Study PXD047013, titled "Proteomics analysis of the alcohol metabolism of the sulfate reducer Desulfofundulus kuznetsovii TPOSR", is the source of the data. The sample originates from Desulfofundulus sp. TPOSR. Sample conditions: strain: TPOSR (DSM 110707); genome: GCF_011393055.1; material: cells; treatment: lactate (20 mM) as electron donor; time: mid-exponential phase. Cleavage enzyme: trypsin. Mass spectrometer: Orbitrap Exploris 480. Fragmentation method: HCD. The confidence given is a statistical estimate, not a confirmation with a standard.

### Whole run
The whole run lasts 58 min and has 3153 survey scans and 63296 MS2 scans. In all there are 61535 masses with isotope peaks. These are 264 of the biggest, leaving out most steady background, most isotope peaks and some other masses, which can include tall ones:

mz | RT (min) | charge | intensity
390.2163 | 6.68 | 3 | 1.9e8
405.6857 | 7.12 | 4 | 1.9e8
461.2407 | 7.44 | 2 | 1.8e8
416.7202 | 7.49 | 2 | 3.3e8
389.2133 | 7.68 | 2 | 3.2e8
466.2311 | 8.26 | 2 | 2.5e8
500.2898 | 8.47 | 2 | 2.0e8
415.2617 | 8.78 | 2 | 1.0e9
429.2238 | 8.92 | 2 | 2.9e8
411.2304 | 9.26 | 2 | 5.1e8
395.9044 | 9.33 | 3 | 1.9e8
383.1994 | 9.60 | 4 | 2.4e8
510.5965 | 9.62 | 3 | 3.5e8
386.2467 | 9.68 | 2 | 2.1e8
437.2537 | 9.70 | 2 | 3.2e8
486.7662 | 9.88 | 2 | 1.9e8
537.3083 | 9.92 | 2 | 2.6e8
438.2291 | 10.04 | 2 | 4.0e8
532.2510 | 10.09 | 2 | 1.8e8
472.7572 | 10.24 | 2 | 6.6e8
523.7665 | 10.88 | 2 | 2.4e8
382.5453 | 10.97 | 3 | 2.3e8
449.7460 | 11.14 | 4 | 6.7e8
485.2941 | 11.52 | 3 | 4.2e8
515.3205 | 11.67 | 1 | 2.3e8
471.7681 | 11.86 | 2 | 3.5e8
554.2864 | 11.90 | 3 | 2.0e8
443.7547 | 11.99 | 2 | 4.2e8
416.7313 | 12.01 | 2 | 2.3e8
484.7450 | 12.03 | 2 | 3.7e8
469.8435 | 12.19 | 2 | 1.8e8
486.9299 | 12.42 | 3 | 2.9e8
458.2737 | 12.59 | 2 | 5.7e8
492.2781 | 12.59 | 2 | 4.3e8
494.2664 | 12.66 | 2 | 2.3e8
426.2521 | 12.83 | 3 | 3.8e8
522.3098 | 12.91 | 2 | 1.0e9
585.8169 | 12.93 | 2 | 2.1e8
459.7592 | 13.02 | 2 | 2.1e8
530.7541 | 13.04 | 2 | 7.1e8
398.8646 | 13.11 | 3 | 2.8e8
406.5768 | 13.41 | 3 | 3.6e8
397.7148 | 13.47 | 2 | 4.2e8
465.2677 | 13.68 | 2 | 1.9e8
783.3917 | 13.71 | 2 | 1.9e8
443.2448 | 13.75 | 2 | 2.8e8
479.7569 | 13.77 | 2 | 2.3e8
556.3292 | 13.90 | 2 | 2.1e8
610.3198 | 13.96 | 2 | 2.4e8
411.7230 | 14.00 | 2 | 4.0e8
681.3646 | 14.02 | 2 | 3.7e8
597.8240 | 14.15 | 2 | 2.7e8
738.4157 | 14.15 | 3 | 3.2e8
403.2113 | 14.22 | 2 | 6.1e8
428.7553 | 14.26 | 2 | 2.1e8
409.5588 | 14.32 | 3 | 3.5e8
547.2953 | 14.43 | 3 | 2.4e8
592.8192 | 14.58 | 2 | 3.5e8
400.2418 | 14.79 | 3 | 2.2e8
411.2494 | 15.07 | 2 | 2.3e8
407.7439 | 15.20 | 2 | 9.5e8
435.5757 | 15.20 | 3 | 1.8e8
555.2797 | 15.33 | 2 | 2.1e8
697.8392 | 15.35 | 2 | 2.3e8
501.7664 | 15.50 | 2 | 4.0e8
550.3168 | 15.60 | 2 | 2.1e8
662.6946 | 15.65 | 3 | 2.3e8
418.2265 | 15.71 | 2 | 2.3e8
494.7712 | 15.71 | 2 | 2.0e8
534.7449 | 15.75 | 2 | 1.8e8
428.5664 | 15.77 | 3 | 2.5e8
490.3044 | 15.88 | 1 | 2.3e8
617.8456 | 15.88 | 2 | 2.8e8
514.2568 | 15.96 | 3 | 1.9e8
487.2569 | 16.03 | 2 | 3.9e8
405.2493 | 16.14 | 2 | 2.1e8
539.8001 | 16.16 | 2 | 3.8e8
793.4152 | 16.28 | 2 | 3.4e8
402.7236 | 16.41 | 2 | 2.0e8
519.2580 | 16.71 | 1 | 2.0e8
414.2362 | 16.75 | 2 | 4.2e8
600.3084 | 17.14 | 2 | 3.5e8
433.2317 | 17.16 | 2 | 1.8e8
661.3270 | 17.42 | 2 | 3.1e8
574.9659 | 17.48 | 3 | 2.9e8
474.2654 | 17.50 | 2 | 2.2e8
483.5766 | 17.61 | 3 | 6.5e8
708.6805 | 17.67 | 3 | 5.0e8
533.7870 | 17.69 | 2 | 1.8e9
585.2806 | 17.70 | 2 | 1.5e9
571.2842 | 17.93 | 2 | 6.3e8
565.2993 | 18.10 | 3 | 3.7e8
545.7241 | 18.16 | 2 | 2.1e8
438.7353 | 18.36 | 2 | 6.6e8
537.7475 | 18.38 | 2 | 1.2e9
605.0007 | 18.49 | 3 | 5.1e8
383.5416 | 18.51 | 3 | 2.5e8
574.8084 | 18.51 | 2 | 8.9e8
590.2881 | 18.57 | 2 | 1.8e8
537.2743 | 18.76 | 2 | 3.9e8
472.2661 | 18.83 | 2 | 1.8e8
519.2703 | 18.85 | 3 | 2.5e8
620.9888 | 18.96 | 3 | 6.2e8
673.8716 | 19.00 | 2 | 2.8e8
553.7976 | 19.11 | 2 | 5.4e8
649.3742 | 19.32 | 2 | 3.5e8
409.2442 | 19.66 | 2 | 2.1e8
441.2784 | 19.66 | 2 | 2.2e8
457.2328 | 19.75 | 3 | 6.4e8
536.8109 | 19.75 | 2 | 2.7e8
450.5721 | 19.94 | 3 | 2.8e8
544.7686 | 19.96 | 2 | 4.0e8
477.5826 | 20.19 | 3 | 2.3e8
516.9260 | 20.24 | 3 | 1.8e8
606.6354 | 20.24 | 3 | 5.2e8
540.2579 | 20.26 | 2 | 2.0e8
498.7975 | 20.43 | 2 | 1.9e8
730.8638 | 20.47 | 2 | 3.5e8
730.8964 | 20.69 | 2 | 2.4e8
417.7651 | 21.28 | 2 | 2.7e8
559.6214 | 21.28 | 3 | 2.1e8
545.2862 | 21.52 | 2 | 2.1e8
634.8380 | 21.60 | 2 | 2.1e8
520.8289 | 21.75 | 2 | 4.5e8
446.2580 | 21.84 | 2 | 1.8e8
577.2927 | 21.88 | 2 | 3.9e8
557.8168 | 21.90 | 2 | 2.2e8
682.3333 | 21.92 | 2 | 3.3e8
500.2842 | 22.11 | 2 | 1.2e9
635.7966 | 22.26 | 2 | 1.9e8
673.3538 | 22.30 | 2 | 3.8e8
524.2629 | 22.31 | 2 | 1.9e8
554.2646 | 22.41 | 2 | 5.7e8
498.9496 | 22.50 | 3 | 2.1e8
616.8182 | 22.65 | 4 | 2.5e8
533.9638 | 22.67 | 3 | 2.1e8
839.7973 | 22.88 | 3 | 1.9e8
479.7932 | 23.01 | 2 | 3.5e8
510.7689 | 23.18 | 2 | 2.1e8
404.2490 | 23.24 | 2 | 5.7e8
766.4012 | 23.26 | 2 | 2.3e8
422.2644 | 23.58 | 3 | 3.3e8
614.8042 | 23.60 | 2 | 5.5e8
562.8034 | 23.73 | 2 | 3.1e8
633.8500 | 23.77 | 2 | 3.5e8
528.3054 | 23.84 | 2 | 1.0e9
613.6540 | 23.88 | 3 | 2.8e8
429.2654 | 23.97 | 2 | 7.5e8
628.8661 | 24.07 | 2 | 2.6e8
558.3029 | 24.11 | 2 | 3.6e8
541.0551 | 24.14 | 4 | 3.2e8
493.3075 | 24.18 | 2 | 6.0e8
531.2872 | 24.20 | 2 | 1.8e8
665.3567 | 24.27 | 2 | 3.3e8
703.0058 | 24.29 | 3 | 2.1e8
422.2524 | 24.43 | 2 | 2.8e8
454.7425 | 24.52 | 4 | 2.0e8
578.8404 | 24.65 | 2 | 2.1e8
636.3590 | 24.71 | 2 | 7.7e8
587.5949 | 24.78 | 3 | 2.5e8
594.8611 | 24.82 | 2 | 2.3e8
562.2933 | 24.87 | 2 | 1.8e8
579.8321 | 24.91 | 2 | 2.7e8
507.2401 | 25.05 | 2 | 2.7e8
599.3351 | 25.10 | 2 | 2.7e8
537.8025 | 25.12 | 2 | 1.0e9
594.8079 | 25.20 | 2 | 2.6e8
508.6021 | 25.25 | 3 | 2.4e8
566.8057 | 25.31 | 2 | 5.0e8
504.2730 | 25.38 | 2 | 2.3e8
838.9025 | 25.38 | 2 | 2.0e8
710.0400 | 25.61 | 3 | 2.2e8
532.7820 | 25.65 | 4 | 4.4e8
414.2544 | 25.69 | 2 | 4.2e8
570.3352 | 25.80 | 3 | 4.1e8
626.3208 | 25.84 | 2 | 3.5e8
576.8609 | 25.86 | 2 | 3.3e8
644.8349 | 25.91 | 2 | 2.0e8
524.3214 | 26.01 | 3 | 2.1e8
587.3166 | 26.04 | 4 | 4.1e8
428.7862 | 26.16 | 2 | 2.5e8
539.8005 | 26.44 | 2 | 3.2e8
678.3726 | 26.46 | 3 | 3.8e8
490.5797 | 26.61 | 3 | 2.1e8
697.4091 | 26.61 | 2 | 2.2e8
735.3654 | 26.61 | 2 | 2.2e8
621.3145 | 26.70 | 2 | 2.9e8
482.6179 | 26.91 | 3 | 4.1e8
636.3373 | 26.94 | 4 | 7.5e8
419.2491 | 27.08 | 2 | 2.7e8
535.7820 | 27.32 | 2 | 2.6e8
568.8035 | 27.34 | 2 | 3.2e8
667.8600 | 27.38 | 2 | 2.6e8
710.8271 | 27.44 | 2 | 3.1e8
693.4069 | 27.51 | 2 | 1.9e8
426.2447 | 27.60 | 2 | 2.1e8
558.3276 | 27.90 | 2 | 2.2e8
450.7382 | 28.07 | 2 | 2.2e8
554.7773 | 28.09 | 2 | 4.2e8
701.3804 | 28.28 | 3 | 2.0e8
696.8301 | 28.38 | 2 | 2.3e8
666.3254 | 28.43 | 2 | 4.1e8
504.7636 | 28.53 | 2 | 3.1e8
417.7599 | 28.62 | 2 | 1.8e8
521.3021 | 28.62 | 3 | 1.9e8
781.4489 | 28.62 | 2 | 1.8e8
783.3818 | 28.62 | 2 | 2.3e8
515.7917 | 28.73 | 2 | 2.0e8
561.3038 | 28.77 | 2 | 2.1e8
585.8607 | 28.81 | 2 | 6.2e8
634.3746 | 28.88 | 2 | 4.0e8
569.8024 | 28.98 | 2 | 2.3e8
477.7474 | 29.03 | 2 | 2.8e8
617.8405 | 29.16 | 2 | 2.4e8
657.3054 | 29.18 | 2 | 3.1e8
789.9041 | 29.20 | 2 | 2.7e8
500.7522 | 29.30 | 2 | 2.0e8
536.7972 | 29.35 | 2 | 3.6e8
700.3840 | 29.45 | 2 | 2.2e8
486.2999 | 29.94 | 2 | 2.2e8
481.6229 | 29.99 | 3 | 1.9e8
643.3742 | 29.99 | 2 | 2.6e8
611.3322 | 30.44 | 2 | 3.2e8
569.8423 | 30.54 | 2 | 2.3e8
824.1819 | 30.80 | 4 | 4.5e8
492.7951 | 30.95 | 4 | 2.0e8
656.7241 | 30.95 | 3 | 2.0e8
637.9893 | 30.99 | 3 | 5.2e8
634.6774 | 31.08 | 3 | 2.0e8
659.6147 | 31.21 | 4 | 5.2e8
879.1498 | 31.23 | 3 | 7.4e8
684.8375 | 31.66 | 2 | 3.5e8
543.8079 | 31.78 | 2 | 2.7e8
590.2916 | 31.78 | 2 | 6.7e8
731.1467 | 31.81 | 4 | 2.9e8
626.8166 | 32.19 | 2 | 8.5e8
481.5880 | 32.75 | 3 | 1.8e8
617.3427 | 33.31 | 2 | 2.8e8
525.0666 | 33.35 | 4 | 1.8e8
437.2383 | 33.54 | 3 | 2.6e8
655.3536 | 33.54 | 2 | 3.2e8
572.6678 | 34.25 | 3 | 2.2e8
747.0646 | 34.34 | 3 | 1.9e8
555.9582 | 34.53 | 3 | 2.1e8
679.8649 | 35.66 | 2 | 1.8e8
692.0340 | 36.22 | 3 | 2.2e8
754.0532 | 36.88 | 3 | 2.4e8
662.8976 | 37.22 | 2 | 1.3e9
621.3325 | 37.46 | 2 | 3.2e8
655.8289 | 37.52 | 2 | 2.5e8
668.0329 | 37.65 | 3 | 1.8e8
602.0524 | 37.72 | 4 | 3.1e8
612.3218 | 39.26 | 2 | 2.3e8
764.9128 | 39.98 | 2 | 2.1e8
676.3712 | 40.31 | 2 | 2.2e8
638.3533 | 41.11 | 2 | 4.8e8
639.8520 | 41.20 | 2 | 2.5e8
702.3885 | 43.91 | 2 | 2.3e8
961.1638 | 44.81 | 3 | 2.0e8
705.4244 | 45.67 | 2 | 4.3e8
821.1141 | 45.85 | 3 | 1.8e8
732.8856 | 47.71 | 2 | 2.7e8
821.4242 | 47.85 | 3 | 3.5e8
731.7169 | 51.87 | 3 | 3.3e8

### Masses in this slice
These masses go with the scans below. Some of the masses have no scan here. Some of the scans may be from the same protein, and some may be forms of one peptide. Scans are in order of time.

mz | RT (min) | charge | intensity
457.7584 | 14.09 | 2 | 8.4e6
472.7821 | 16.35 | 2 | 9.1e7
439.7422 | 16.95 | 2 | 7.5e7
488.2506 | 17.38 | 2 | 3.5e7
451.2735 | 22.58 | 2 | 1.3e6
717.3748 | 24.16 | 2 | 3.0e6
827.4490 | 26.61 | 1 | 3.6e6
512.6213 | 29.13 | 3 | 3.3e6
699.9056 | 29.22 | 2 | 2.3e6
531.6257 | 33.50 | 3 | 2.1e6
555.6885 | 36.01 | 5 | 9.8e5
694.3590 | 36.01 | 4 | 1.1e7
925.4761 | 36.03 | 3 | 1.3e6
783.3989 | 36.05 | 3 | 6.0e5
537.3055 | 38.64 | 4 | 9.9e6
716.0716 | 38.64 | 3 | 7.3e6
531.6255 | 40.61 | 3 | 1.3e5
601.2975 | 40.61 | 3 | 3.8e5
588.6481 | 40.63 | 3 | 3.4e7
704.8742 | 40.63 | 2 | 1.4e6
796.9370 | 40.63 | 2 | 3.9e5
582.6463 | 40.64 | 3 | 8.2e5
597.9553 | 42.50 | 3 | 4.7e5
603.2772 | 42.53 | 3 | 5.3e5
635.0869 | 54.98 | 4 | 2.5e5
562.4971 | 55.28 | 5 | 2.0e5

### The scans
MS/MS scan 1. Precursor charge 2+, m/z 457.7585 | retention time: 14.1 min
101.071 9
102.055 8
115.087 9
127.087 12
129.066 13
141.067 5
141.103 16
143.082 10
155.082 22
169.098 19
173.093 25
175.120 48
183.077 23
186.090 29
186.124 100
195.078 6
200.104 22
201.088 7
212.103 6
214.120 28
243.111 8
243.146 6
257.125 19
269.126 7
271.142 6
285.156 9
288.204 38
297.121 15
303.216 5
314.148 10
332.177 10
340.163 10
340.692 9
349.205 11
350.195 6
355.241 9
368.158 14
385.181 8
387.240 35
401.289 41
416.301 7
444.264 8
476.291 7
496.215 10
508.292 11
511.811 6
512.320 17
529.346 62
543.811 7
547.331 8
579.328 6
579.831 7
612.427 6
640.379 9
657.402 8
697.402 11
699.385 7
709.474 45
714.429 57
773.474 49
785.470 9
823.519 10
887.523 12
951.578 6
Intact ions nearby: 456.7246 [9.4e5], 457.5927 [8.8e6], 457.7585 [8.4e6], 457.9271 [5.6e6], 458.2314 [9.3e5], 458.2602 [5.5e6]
Peak identities: y1 +R 175.120; y2 +L 288.204; y3 +I 401.289; y4 +Q 529.346; y5 +Q 657.402; y6 +G 714.429; y7 +A 785.470; b2 +EA 201.088; y4-17 512.320; y5-17 640.379; y6-17 697.402; y6-17^2 349.205; b2-18 183.077; b4-18 368.158; b5-18 496.215; a1 102.055; a2 173.093; internal AGQ 257.125; internal GQQ 314.148; internal AGQQ 385.181; imm Q 101.071
First choice: EAGQQILR - 99%
Source protein: Adenylosuccinate lyase (SAMN02745219_02436, A0A1M6IVM6, Desulfofundulus thermosubterraneus)

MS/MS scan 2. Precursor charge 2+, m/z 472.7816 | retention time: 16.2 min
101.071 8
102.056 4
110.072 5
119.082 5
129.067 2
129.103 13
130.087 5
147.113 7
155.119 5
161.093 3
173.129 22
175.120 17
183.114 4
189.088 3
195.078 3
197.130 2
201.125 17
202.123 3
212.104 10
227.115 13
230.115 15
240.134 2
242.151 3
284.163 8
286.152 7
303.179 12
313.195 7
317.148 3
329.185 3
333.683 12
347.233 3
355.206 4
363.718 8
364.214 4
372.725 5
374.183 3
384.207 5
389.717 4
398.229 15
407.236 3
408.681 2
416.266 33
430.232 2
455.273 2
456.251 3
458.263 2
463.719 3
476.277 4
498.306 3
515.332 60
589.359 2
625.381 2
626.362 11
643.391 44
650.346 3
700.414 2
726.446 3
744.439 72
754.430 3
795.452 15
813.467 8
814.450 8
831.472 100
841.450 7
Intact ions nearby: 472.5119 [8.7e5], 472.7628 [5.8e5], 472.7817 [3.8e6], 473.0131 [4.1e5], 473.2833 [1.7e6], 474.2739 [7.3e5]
Peak identities: y1 +R 175.120; y2 +Q 303.179; y3 +L 416.266; y4 +V 515.332; y5 +Q 643.391; y6 +T 744.439; y6^2 372.725; y7 +S 831.472; b2 +IS 201.125; b4 +TQ 430.232; y2-17 286.152; y4-17 498.306; y5-17 626.362; y6-18^2 363.718; y6-17^2 364.214; y7-18 813.467; y7-17 814.450; y7-18^2 407.236; b2-18 183.114; b3-18 284.163; a2 173.129; internal ST-28 161.093; internal ST 189.088; internal TQ-18 212.104; internal TQ 230.115; internal LQ 242.151; internal STQ 317.148; internal TQV 329.185; imm Q 101.071
First choice: ISTQVLQR - 99%
Source protein: Adenylosuccinate lyase (SAMN02745219_02436, A0A1M6IVM6, Desulfofundulus thermosubterraneus)

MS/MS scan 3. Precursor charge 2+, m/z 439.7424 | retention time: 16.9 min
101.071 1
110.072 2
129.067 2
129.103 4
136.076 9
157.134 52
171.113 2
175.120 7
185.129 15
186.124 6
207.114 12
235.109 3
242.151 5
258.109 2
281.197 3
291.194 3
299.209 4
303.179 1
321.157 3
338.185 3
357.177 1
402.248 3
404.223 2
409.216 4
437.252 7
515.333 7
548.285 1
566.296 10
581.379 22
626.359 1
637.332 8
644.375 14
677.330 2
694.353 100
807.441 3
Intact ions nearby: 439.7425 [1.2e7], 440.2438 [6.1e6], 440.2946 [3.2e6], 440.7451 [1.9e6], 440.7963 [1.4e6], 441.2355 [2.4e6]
Peak identities: y1 +R 175.120; y2 +Q 303.179; y3 +V 402.248; y4 +L 515.333; y5 +E 644.375; y6 +Y 807.441; y6^2 404.223; b2 +AY 235.109; y5-18 626.359; a2 207.114; imm Q 101.071; imm Y 136.076
First choice: AYELVQR - 99%
Source protein: Adenylosuccinate lyase (SAMN02745219_02436, A0A1M6IVM6, Desulfofundulus thermosubterraneus)

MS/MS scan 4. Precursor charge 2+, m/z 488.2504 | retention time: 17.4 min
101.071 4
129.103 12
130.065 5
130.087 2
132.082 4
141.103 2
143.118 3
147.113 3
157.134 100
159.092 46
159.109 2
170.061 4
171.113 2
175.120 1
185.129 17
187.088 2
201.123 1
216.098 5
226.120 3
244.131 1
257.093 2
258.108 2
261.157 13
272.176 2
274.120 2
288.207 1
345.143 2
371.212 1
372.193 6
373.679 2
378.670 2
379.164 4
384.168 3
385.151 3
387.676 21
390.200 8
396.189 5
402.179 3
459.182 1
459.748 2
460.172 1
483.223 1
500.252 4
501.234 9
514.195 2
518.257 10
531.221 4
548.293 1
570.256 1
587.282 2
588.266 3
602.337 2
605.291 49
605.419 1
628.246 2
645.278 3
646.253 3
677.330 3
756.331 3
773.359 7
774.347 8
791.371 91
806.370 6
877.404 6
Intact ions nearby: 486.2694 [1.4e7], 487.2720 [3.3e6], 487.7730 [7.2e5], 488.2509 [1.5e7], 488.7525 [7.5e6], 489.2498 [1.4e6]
Peak identities: y1 +K 147.113; y2 +N 261.157; y3 +E 390.200; y4 +Q 518.257; y5 +S 605.291; y6 +W 791.371; y6^2 396.189; b2 +AI 185.129; b3 +W 371.212; y1-18 129.103; y1-17 130.087; y2-17 244.131; y3-18 372.193; y4-18 500.252; y4-17 501.234; y5-18 587.282; y5-17 588.266; y6-18 773.359; y6-17 774.347; y6-17^2 387.676; a2 157.134; internal SQ 216.098; internal QE 258.108; internal WS 274.120; internal SQE 345.143; internal WSQ-18 384.168; internal WSQ 402.179; internal SQEN 459.182; internal WSQE 531.221; imm Q 101.071; imm W 159.092
First choice: AIWSQENK - 99%
Source protein: Adenylosuccinate lyase (SAMN02745219_02436, A0A1M6IVM6, Desulfofundulus thermosubterraneus)

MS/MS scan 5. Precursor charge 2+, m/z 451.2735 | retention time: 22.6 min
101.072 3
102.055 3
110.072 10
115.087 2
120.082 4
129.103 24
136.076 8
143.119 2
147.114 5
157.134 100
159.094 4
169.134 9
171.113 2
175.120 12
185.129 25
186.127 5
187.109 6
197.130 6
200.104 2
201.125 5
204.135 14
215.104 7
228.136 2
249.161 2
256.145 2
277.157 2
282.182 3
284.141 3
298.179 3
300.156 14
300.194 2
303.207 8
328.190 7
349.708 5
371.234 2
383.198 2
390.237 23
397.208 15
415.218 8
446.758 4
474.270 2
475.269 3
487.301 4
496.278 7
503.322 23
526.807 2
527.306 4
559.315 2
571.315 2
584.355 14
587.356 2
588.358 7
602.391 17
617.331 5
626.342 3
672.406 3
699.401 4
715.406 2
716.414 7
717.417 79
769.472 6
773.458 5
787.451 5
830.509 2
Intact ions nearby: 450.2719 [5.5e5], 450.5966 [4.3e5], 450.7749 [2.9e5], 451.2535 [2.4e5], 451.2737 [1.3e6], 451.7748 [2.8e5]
Peak identities: y1 +K 147.114; y2 +G 204.135; y3 +V 303.207; y4 +S 390.237; y5 +I 503.322; y6 +V 602.391; y7 +D 717.417; y8 +I 830.509; b2 +AI 185.129; b3 +D 300.156; y1-18 129.103; y2-18 186.127; y2-17 187.109; y7-18 699.401; a2 157.134; internal IS 201.125; internal DV 215.104; internal VIS-18 282.182; internal VIS 300.194; internal IDV 328.190; internal DVIS 415.218
First choice: AIDVISVGK - 99%
Source protein: Adenylosuccinate lyase (SAMN02745219_02436, A0A1M6IVM6, Desulfofundulus thermosubterraneus)

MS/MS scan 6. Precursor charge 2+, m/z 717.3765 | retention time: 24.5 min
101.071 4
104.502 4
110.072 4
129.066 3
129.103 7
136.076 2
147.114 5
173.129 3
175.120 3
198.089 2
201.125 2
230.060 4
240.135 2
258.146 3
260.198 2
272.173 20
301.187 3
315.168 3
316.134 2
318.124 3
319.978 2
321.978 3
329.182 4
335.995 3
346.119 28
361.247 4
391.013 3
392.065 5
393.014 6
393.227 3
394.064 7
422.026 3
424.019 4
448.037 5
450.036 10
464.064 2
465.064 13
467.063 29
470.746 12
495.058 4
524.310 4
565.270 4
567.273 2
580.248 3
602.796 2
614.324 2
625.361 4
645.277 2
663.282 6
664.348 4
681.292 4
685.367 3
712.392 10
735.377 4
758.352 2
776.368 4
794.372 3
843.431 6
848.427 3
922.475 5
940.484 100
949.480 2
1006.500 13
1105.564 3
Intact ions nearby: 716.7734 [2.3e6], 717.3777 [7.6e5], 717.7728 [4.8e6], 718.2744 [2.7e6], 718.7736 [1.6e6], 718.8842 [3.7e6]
Peak identities: y1 +R 175.120; y2 +P 272.173; y5 +NID 614.324; y6 +A 685.367; y7 +Y 848.427; y8 +T 949.480; y9 +G 1006.500; y10 +V 1105.564; b2 +IS 201.125; b3 +G 258.146; b4 +A 329.182; b3-18 240.135; a2 173.129; a4 301.187; imm Y 136.076
First choice: ISGAVGTYANIDPR - 99%
Source protein: Adenylosuccinate lyase (SAMN02745219_02436, A0A1M6IVM6, Desulfofundulus thermosubterraneus)

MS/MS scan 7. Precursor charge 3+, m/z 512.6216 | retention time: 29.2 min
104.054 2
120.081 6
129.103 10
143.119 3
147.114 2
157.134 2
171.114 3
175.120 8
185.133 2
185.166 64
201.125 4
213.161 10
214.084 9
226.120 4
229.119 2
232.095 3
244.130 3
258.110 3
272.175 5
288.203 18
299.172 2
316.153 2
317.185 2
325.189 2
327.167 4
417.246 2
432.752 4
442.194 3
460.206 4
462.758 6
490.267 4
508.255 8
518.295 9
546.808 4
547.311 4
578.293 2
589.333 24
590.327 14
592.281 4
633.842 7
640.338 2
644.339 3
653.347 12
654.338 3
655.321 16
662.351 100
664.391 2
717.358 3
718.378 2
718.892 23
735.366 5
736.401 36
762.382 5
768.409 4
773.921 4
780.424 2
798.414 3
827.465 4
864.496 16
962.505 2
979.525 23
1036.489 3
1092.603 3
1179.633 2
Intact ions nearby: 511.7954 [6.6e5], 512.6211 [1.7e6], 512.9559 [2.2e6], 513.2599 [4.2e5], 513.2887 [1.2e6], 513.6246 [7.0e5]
Peak identities: y1 +R 175.120; y2 +I 288.203; y3 +E 417.246; y4 +T 518.295; y5 +A 589.333; y6 +F 736.401; y7 +K 864.496; y7^2 432.752; y8 +D 979.525; y8^2 490.267; y9 +L 1092.603; y9^2 546.808; y10 +S 1179.633; y10^2 590.327; y11^2 +S 633.842; y12^2 +G 662.351; y13^2 +I 718.892; b2 +VI 213.161; y8-17 962.505; y12-18^2 653.347; a2 185.166; internal IG-28 143.119; internal IG 171.114; internal SL 201.125; internal GSS-18 214.084; internal LD 229.119; internal GSS 232.095; internal DK 244.130; internal SLD 316.153; imm F 120.081; y9^2 iso1 547.311
First choice: VIGSSLDKFATEIR - 99%
Source protein: Adenylosuccinate lyase (SAMN02745219_02436, A0A1M6IVM6, Desulfofundulus thermosubterraneus)

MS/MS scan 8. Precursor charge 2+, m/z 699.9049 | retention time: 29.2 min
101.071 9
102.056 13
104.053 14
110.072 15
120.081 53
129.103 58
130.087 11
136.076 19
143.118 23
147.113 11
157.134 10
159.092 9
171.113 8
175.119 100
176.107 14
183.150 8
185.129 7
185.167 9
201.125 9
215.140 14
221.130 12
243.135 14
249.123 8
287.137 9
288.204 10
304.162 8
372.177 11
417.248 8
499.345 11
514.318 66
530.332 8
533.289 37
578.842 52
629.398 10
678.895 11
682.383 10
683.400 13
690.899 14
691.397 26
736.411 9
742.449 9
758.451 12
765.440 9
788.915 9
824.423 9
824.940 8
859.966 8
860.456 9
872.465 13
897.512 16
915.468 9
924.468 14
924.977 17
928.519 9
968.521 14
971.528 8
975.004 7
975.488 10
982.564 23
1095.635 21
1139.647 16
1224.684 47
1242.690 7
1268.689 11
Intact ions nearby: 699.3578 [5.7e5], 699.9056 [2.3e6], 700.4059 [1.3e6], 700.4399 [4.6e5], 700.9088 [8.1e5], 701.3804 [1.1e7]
Peak identities: y1 +R 175.119; y2 +E 304.162; y3 +L 417.248; y4 +L 530.332; y5 +V 629.398; y6 +E 758.451; y8^2 +LR 514.318; y9^2 +E 578.842; b2 +LE 243.135; b3 +E 372.177; b8 982.564; b9 +L 1095.635; b10 +E 1224.684; y2-17 287.137; y7-17 897.512; y9-17 1139.647; y10-17 1268.689; a2 215.140; prec-18^2 690.899; prec-17^2 691.397; imm E 102.056
First choice: LEELREVLLER - 99%
Source protein: Adenylosuccinate lyase (SAMN02745219_02436, A0A1M6IVM6, Desulfofundulus thermosubterraneus)

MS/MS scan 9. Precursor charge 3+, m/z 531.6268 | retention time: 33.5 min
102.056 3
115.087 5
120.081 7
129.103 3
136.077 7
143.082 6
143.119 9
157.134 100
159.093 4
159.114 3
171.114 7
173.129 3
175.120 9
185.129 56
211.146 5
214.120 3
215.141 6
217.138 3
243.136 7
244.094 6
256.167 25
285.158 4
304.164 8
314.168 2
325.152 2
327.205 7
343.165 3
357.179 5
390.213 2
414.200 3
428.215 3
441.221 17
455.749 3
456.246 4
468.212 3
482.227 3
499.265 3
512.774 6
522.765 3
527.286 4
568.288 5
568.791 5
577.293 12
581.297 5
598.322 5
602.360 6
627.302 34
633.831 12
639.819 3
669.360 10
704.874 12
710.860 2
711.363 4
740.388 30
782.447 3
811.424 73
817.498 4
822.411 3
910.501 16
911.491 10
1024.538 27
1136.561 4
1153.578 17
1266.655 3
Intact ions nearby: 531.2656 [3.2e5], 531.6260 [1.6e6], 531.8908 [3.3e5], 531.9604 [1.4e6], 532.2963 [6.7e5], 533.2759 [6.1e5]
Peak identities: y1 +R 175.120; y2 +E 304.164; y3 +H 441.221; y4 +W 627.302; y5 +L 740.388; y6 +A 811.424; y7 +V 910.501; y7^2 455.749; y8 +N 1024.538; y8^2 512.774; y9 +E 1153.578; y9^2 577.293; y10 +L 1266.655; y10^2 633.831; y11^2 +A 669.360; y12^2 +A 704.874; b2 +AL 185.129; b3 +A 256.167; b4 +A 327.205; b8 782.447; y9-17 1136.561; y9-18^2 568.288; a2 157.134; internal AA-28 115.087; internal AA 143.082; internal VA-28 143.119; internal VA 171.114; internal NV 214.120; internal LE-28 215.141; internal LE 243.136; internal EN 244.094; internal NVA 285.158; internal ENV-18 325.152; internal ENV 343.165; internal LEN 357.179; internal ENVA 414.200; internal ALEN 428.215; internal LENV 456.246; imm E 102.056; imm W 159.093; y9-18^2 iso1 568.791
First choice: ALAALENVALWHER - 99%
Source protein: Adenylosuccinate lyase (SAMN02745219_02436, A0A1M6IVM6, Desulfofundulus thermosubterraneus)

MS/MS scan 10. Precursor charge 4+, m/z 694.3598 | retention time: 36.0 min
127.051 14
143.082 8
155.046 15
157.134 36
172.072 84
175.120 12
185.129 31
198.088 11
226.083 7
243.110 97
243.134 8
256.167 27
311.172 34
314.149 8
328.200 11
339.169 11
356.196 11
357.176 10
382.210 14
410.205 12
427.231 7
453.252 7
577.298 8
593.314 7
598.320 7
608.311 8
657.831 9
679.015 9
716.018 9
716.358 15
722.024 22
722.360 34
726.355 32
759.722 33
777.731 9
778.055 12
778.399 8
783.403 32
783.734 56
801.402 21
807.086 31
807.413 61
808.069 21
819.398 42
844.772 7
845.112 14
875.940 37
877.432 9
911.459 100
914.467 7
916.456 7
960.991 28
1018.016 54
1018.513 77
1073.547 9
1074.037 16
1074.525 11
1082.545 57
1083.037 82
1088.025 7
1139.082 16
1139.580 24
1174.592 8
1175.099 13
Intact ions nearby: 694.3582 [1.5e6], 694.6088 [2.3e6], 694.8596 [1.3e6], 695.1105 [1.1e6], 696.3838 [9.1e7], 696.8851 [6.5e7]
Peak identities: y1 +R 175.120; y5 577.298; y7 +SH 801.402; y8 +I 914.467; y10^2 +RD 593.314; y11^2 +E 657.831; y12^2 +H 726.355; y13^2 +W 819.398; y14^2 +L 875.940; y15^2 +A 911.459; y16^2 +V 960.991; y17^2 +N 1018.016; y17^3 679.015; y18^2 +E 1082.545; y18^3 722.024; y19^2 +L 1139.082; y19^3 759.722; y20^2 +A 1174.592; y20^3 783.403; y21^3 +A 807.086; y22^3 +L 844.772; b2 +GN 172.072; b3 +A 243.110; b4 +L 356.196; b5 +A 427.231; y18-18^2 1073.547; y18-17^2 1074.037; b2-17 155.046; b3-17 226.083; b4-17 339.169; b5-17 410.205; a4 328.200; internal AA 143.082; internal AL-28 157.134; internal AL 185.129; internal LE 243.134; internal ALA 256.167; y18^3 iso1 722.360; y20^3 iso1 783.734; y22^3 iso1 845.112; y17^2 iso1 1018.513; y19^2 iso1 1139.580; y20^2 iso1 1175.099
First choice: GNALAALENVALWHERDISHSSVER - 99%
Source protein: Adenylosuccinate lyase (SAMN02745219_02436, A0A1M6IVM6, Desulfofundulus thermosubterraneus)

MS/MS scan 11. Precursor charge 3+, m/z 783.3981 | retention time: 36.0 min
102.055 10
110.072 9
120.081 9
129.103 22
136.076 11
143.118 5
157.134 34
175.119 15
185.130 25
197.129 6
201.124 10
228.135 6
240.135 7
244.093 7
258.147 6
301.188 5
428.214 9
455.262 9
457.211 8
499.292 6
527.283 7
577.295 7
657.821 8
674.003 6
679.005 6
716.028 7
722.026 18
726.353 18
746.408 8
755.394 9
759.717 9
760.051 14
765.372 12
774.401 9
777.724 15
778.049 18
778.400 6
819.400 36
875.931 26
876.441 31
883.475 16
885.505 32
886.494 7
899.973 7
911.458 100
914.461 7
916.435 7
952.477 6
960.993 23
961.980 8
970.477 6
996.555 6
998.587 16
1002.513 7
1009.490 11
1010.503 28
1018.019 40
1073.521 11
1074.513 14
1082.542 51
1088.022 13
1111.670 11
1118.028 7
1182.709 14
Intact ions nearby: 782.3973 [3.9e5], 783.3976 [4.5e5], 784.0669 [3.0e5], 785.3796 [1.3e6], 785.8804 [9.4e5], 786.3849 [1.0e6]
Compared with scan 10, this peptide measures about 426.24 Da lighter. The peaks in common include that scan's y13^2, y14^2, y15^2, y16^2, y17^2, y18^2, y18^3 and y19^3.
Peak identities: y1 +R 175.119; y5 577.295; y8 +ISH 914.461; y11^2 +ERD 657.821; y12^2 +H 726.353; y13^2 +W 819.400; y14^2 +L 875.931; y15^2 +A 911.458; y16^2 +V 960.993; y17^2 +N 1018.019; y18^2 +E 1082.542; y18^3 722.026; y19^3 +L 759.717; b2 +AL 185.130; b4 +EN 428.214; b5 +V 527.283; b13^2 774.401; y16-17^2 952.477; y17-17^2 1009.490; y18-18^2 1073.521; a2 157.134; a5 499.292; prec-17^3 777.724; internal IS 201.124; internal EN 244.093; imm E 102.055; imm H 110.072; y19^3 iso1 760.051
First choice: ALENVALWHERDISHSSVER - 99%
Source protein: Adenylosuccinate lyase (SAMN02745219_02436, A0A1M6IVM6, Desulfofundulus thermosubterraneus)

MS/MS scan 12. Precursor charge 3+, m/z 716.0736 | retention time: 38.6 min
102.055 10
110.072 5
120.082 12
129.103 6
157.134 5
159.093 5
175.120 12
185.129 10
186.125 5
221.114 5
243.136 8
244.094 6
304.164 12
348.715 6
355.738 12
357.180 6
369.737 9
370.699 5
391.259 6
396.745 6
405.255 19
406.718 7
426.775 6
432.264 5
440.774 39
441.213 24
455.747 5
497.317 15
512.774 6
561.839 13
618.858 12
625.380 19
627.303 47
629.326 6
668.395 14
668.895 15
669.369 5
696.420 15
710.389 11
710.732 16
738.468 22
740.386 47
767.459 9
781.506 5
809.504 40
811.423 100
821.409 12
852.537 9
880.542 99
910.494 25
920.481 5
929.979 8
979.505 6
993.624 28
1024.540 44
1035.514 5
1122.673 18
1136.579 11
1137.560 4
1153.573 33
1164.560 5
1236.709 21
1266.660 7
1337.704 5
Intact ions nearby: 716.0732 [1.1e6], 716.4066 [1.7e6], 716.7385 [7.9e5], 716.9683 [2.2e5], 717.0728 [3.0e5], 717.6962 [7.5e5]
Relative to scan 9, this peptide measures about 553.34 Da heavier. Shared peaks include that scan's y5, y6, y7, y7^2, y8, y8^2, y9 and y10. Shifted by that mass: that scan's b2 to 738.468 (b7 here), b3 to 809.504 (b8 here), b4 to 880.542 (b9 here).
Peak identities: y1 +R 175.120; y2 +E 304.164; y3^2 +H 221.114; y4 +W 627.303; y5 +L 740.386; y5^2 370.699; y6 +A 811.423; y7 +V 910.494; y7^2 455.747; y8 +N 1024.540; y8^2 512.774; y9 +E 1153.573; y10 +L 1266.660; y11 +A 1337.704; b6 625.380; b7 +L 738.468; b7^2 369.737; b8 +A 809.504; b8^2 405.255; b9 +A 880.542; b9^2 440.774; b10 +L 993.624; b10^2 497.317; b11 +E 1122.673; b11^2 561.839; b12 +N 1236.709; b12^2 618.858; b13^2 +V 668.395; b8-17^2 396.745; b9-17^2 432.264; a8 781.506; prec-17^3 710.389; internal AL-28 157.134; internal AL 185.129; internal LE 243.136; internal EN 244.094; internal LEN 357.180; imm E 102.055; imm H 110.072; imm W 159.093; b13^2 iso1 668.895
First choice: ILRGNALAALENVALWHER - 99%
Source protein: Adenylosuccinate lyase (SAMN02745219_02436, A0A1M6IVM6, Desulfofundulus thermosubterraneus)

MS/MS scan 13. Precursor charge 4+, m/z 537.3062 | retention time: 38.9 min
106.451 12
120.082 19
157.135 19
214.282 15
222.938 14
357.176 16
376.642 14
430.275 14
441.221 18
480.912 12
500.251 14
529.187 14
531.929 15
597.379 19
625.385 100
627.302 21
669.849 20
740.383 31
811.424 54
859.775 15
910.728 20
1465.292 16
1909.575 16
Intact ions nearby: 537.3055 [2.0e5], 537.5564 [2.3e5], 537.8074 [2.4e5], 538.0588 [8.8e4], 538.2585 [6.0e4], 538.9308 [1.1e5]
Same neutral mass as scan 12, in a different charge state and at about the same time. The peaks in common include scan 12's b6, y4, y5 and y6.
Peak identities: y3 +HER 441.221; y4 +W 627.302; y5 +L 740.383; y6 +A 811.424; b6 625.385; internal LEN 357.176
First choice: ILRGNALAALENVALWHER - 90%
Source protein: Adenylosuccinate lyase (SAMN02745219_02436, A0A1M6IVM6, Desulfofundulus thermosubterraneus)

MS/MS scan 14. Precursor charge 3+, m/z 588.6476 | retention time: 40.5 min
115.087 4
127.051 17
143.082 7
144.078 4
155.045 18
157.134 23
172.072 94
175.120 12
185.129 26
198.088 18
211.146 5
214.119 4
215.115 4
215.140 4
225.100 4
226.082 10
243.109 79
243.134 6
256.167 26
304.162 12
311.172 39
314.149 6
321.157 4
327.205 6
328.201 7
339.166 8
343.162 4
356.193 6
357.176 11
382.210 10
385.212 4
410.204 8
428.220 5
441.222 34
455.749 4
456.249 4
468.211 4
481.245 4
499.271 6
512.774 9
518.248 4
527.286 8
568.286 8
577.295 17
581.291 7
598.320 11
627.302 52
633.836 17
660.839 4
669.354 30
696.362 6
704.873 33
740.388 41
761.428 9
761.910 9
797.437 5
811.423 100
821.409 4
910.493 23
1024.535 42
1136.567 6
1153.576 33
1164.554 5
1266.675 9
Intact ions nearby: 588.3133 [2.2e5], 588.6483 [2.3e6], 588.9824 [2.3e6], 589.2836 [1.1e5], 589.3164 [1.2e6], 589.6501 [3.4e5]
Against scan 9, the neutral mass is about 171.06 Da heavier. Shared peaks include scan 9's y7, y7^2, y8^2, y9, y9^2, y10^2, y11^2 and y12^2. Shifted by that mass: scan 9's b2 to 356.193 (b4 here).
Peak identities: y1 +R 175.120; y2 +E 304.162; y3 +H 441.222; y4 +W 627.302; y6 +AL 811.423; y7 +V 910.493; y7^2 455.749; y8^2 +N 512.774; y9 +E 1153.576; y9^2 577.295; y10^2 +L 633.836; y11^2 +A 669.354; y12^2 +A 704.873; b2 +GN 172.072; b3 +A 243.109; b4 +L 356.193; y9-18^2 568.286; y11-17^2 660.839; y12-17^2 696.362; b2-17 155.045; b3-18 225.100; b3-17 226.082; b4-17 339.166; b5-17 410.204; b6-17 481.245; a2 144.078; a3 215.115; a4 328.201; internal AA-28 115.087; internal AA 143.082; internal AL-28 157.134; internal AL 185.129; internal NV 214.119; internal LE-28 215.140; internal LE 243.134; internal ALA 256.167; internal ALAA 327.205; internal ENV 343.162; internal LEN 357.176; internal AALE 385.212; internal LENV 456.249
First choice: GNALAALENVALWHER - 99%
Source protein: Adenylosuccinate lyase (SAMN02745219_02436, A0A1M6IVM6, Desulfofundulus thermosubterraneus)

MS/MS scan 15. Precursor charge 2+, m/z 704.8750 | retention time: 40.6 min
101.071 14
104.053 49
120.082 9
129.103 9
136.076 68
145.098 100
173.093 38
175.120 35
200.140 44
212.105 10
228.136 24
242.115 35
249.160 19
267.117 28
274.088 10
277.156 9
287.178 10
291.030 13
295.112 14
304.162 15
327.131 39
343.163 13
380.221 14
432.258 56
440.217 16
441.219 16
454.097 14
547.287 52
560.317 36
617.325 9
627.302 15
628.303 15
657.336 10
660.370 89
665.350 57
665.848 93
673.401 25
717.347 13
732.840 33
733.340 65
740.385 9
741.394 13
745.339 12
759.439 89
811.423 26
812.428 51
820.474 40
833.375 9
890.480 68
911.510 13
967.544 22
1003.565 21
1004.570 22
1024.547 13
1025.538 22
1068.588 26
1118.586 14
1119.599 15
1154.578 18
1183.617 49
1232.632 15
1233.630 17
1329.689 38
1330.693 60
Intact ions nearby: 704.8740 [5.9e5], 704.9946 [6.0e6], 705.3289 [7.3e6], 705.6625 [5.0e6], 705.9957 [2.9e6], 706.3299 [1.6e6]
Against scan 9, this peptide measures about 184.12 Da lighter. Recurring here: that scan's y1, y2, y3, y4, y5 and y6.
Peak identities: y1 +R 175.120; y2 +E 304.162; y3 +H 441.219; y4 +W 627.302; y5 +L 740.385; y6 +A 811.423
First choice: AALENVALWHER - 90%
Source protein: Adenylosuccinate lyase (SAMN02745219_02436, A0A1M6IVM6, Desulfofundulus thermosubterraneus)

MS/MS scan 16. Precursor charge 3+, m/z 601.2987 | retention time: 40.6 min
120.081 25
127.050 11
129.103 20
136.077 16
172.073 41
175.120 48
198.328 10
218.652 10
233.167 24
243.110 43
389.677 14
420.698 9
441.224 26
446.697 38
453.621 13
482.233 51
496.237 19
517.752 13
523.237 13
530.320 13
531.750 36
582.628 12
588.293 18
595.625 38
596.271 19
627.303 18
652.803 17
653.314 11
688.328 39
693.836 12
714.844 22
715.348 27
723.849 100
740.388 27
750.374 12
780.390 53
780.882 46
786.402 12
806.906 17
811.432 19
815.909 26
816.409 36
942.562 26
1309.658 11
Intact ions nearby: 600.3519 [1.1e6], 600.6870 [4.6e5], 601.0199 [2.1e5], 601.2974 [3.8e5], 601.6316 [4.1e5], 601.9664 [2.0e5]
Against scan 14, this peptide measures about 37.95 Da heavier. Shared peaks include that scan's b2, b3, y1, y3, y4 and y6. Shifted by that mass, divided by the ion's charge: scan 14's y9^2 to 596.271, y11^2 to 688.328, y12^2 to 723.849.
Peak identities: y1 +R 175.120; y3 +HE 441.224; y4 +W 627.303; y5 +L 740.388; y6 +A 811.432; y9^2 +E(k)NV 596.271; y11^2 +AL 688.328; y12^2 +A 723.849; y13^2 +L 780.390; y14^2 +A 815.909; b2 +GN 172.073; b3 +A 243.110; y12-18^2 714.844; y12-17^2 715.348; y14-18^2 806.906; prec-17^3 595.625; y14^2 iso1 816.409
First choice: GNALAALENVALWHER plus a potassium ion in place of a proton (+37.956 Da), site not determined - 90%
Source protein: Adenylosuccinate lyase (SAMN02745219_02436, A0A1M6IVM6, Desulfofundulus thermosubterraneus)

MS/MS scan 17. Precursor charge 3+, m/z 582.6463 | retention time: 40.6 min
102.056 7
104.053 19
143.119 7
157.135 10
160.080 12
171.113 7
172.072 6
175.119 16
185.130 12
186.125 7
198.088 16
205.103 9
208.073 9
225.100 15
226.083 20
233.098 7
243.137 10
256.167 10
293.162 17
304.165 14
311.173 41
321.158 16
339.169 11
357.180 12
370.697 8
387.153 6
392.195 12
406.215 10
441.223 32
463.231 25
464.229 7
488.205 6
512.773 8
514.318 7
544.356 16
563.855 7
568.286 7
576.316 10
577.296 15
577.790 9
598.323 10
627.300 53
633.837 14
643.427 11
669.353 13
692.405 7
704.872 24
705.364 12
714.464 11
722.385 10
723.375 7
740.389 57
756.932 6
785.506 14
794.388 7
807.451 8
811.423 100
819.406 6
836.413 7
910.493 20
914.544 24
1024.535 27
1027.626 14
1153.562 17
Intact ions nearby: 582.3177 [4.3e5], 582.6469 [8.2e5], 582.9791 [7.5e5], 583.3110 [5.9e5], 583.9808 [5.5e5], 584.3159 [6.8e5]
Peak identities: none made
First choice: no reliable match

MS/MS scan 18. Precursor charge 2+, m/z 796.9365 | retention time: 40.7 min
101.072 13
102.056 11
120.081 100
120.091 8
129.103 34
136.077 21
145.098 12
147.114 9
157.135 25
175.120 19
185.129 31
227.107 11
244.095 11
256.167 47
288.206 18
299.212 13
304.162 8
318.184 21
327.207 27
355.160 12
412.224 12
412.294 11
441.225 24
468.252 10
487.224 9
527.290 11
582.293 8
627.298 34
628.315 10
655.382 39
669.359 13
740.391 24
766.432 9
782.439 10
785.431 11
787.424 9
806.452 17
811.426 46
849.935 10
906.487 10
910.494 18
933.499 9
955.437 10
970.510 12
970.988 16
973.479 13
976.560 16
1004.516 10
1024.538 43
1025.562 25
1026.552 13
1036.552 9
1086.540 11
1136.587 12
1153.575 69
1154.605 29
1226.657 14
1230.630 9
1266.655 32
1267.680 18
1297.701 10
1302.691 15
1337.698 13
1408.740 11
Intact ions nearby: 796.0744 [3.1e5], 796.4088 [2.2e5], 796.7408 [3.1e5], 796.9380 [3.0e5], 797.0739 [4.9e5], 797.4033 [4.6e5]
Same neutral mass as scan 9, in a different charge state, but 7 min later. Recurring here: scan 9's y4, y5, y6, y7, y8, y9, y10 and y11^2.
Peak identities: y1 +R 175.120; y2 +E 304.162; y3 +H 441.225; y4 +W 627.298; y5 +L 740.391; y6 +A 811.426; y7 +V 910.494; y8 +N 1024.538; y9 +E 1153.575; y10 +L 1266.655; y11 +A 1337.698; y11^2 669.359; y12 +A 1408.740; b2 +AL 185.129; b3 +A 256.167; b4 +A 327.207; b8 782.439; a2 157.135; a4 299.212; internal EN 244.095; imm E 102.056
First choice: ALAALENVALWHER - 99%
Source protein: Adenylosuccinate lyase (SAMN02745219_02436, A0A1M6IVM6, Desulfofundulus thermosubterraneus)

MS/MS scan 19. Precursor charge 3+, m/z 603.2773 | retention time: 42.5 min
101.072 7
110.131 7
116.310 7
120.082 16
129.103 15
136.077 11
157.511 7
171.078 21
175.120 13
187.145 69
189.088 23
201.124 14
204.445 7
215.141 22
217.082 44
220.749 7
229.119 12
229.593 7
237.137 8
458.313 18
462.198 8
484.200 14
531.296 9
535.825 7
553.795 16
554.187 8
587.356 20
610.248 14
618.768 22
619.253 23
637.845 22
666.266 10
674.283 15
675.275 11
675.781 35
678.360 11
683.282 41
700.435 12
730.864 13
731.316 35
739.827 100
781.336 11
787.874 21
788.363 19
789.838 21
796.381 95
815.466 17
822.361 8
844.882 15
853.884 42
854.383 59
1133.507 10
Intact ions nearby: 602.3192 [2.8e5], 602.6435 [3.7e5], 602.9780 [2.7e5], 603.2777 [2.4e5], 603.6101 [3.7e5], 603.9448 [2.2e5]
Peak identities: y5 531.296; y6 +F 678.360; y10^2 618.768; y11^2 +E 683.282; y12^2 +L 739.827; y13^2 +I 796.381; y14^2 +D 853.884; b2 +TD 217.082; y1-18 129.103; y10-17^2 610.248; y11-18^2 674.283; y12-17^2 731.316; y14-18^2 844.882; a2 189.088; internal DI-28 201.124; internal DI 229.119; imm Q 101.072; imm F 120.082; imm Y 136.077; y14^2 iso1 854.383
First choice: TDILEVEEYFAQGQK with a calcium ion in place of two protons (+37.947 Da) (unlocalised) - 90%
Source protein: Adenylosuccinate lyase (SAMN02745219_02436, A0A1M6IVM6, Desulfofundulus thermosubterraneus)

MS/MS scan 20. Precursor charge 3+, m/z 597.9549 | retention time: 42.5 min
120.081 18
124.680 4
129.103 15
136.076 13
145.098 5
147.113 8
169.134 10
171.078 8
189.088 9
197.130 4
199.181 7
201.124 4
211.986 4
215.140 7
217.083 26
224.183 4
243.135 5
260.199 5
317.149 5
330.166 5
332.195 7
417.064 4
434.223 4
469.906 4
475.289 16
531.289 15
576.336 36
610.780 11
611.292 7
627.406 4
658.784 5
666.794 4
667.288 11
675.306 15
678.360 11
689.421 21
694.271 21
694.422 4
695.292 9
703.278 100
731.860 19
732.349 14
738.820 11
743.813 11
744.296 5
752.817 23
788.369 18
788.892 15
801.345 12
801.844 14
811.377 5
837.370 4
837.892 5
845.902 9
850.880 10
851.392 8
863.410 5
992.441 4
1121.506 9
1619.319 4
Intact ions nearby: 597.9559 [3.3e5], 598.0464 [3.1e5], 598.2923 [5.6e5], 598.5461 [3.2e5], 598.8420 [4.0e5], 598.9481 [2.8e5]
Relative to scan 19, the neutral mass is about 15.97 Da lighter. Recurring here: scan 19's b2, y5 and y6. Shifted by that mass, divided by the ion's charge: scan 19's y10^2 to 610.780, y11^2 to 675.306, y14^2 to 845.902.
Peak identities: y1 +K 147.113; y3 +GQ 332.195; y5 +AQ 531.289; y6 +F 678.360; y8 +E(na)Y 992.441; y9 +E 1121.506; y10^2 +V 610.780; y11^2 +E 675.306; y14^2 +DIL 845.902; b2 +TD 217.083; b3 +I 330.166; y1-18 129.103; y11-17^2 666.794; a2 189.088; imm F 120.081; imm Y 136.076
First choice: TDILEVEEYFAQGQK with a sodium ion in place of a proton (+21.982 Da); the site is not settled - 90%
Source protein: Adenylosuccinate lyase (SAMN02745219_02436, A0A1M6IVM6, Desulfofundulus thermosubterraneus)

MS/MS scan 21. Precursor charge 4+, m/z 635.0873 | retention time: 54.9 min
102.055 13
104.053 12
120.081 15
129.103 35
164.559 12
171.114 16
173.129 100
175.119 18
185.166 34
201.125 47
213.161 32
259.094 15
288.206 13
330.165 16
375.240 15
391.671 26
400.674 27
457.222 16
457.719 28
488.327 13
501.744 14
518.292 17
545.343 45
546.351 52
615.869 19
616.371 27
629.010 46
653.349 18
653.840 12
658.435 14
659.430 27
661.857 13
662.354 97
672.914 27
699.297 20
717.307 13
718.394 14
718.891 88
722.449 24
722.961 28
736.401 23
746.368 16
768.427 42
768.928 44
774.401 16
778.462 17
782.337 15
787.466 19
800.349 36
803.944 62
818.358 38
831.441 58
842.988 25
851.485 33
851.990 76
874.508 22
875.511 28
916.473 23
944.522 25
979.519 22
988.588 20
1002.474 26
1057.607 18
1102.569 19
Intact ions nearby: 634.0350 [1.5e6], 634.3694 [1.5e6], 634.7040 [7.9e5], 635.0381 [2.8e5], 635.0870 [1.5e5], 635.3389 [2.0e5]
Against scan 7, the neutral mass is about 1001.48 Da heavier. The peaks in common include that scan's y1, y2, y4, y6, y8, y12^2 and y13^2.
Peak identities: y1 +R 175.119; y2 +I 288.206; y4 +TE 518.292; y6 +FA 736.401; y8 +DK 979.519; y12^2 662.354; y13^2 +I 718.891; y14^2 +V 768.427; y15^2 +A 803.944; b6 717.307; b7 +T 818.358; b9 +LA 1002.474; b9^2 501.744; y6-18 718.394; y12-18^2 653.349; y12-17^2 653.840; y16-18^2 851.485; b6-18 699.297; b7-18 800.349; b7-18^2 400.674; b8-18^2 457.222; imm E 102.055; imm M 104.053; imm F 120.081; y14^2 iso1 768.928
First choice: HAE(me)FM(ox)ATLAVIGSSLDKFATEIR - 70%; H(ox)AE(me)FMATLAVIGSSLDKFATEIR - 15%
The peaks do not settle the modification site.
Source protein: Adenylosuccinate lyase (SAMN02745219_02436, A0A1M6IVM6, Desulfofundulus thermosubterraneus)

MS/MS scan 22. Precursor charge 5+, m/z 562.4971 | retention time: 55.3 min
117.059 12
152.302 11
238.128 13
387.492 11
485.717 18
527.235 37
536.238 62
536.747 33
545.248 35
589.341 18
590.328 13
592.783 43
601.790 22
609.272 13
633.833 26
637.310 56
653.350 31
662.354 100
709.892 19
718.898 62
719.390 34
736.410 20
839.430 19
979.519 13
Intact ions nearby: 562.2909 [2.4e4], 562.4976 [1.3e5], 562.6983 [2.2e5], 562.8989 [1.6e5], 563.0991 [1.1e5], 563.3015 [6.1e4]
Peak identities: none made
First choice: no reliable match

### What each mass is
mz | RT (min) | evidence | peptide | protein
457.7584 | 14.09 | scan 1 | EAGQQILR | Adenylosuccinate lyase (A0A1M6IVM6)
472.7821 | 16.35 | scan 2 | ISTQVLQR | Adenylosuccinate lyase (A0A1M6IVM6)
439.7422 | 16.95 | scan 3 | AYELVQR | Adenylosuccinate lyase (A0A1M6IVM6)
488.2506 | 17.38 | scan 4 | AIWSQENK | Adenylosuccinate lyase (A0A1M6IVM6)
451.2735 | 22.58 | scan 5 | AIDVISVGK | Adenylosuccinate lyase (A0A1M6IVM6)
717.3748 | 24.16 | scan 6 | ISGAVGTYANIDPR | Adenylosuccinate lyase (A0A1M6IVM6)
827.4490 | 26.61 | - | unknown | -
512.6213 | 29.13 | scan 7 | VIGSSLDKFATEIR | Adenylosuccinate lyase (A0A1M6IVM6)
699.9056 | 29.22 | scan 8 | LEELREVLLER | Adenylosuccinate lyase (A0A1M6IVM6)
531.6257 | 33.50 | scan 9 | ALAALENVALWHER | Adenylosuccinate lyase (A0A1M6IVM6)
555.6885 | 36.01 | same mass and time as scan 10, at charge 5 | GNALAALENVALWHERDISHSSVER | Adenylosuccinate lyase (A0A1M6IVM6)
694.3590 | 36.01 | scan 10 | GNALAALENVALWHERDISHSSVER | Adenylosuccinate lyase (A0A1M6IVM6)
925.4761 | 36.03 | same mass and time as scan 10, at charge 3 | GNALAALENVALWHERDISHSSVER | Adenylosuccinate lyase (A0A1M6IVM6)
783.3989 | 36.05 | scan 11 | ALENVALWHERDISHSSVER | Adenylosuccinate lyase (A0A1M6IVM6)
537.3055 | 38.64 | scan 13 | ILRGNALAALENVALWHER | Adenylosuccinate lyase (A0A1M6IVM6)
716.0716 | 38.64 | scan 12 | ILRGNALAALENVALWHER | Adenylosuccinate lyase (A0A1M6IVM6)
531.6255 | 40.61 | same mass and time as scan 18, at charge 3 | ALAALENVALWHER | Adenylosuccinate lyase (A0A1M6IVM6)
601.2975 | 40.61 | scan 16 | GNALAALENVALWHER with a potassium ion in place of a proton (+37.956 Da); the site is not settled | Adenylosuccinate lyase (A0A1M6IVM6)
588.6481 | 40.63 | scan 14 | GNALAALENVALWHER | Adenylosuccinate lyase (A0A1M6IVM6)
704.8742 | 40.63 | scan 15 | AALENVALWHER | Adenylosuccinate lyase (A0A1M6IVM6)
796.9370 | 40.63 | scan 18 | ALAALENVALWHER | Adenylosuccinate lyase (A0A1M6IVM6)
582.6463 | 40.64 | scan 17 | unknown | -
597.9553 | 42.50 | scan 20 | TDILEVEEYFAQGQK + a sodium ion in place of a proton (+21.982 Da) (site open) | Adenylosuccinate lyase (A0A1M6IVM6)
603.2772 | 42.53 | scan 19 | TDILEVEEYFAQGQK + a calcium ion in place of two protons (+37.947 Da) (site open) | Adenylosuccinate lyase (A0A1M6IVM6)
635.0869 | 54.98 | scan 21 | HAE(me)FM(ox)ATLAVIGSSLDKFATEIR (site uncertain) | Adenylosuccinate lyase (A0A1M6IVM6)
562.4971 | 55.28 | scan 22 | unknown | -

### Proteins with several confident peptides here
- Scans 1, 2, 3, 4, 5, 6, 7, 8, 9, 10, 11, 12, 13, 14, 15, 16, 18, 19, 20 and 21: 16 peptides of Adenylosuccinate lyase (SAMN02745219_02436, A0A1M6IVM6, Desulfofundulus thermosubterraneus). These scans cover residues 12-19, 108-115, 117-127, 171-193, 209-216, 219-241, 246-260, 283-310 and 371-377 of its 430 residues.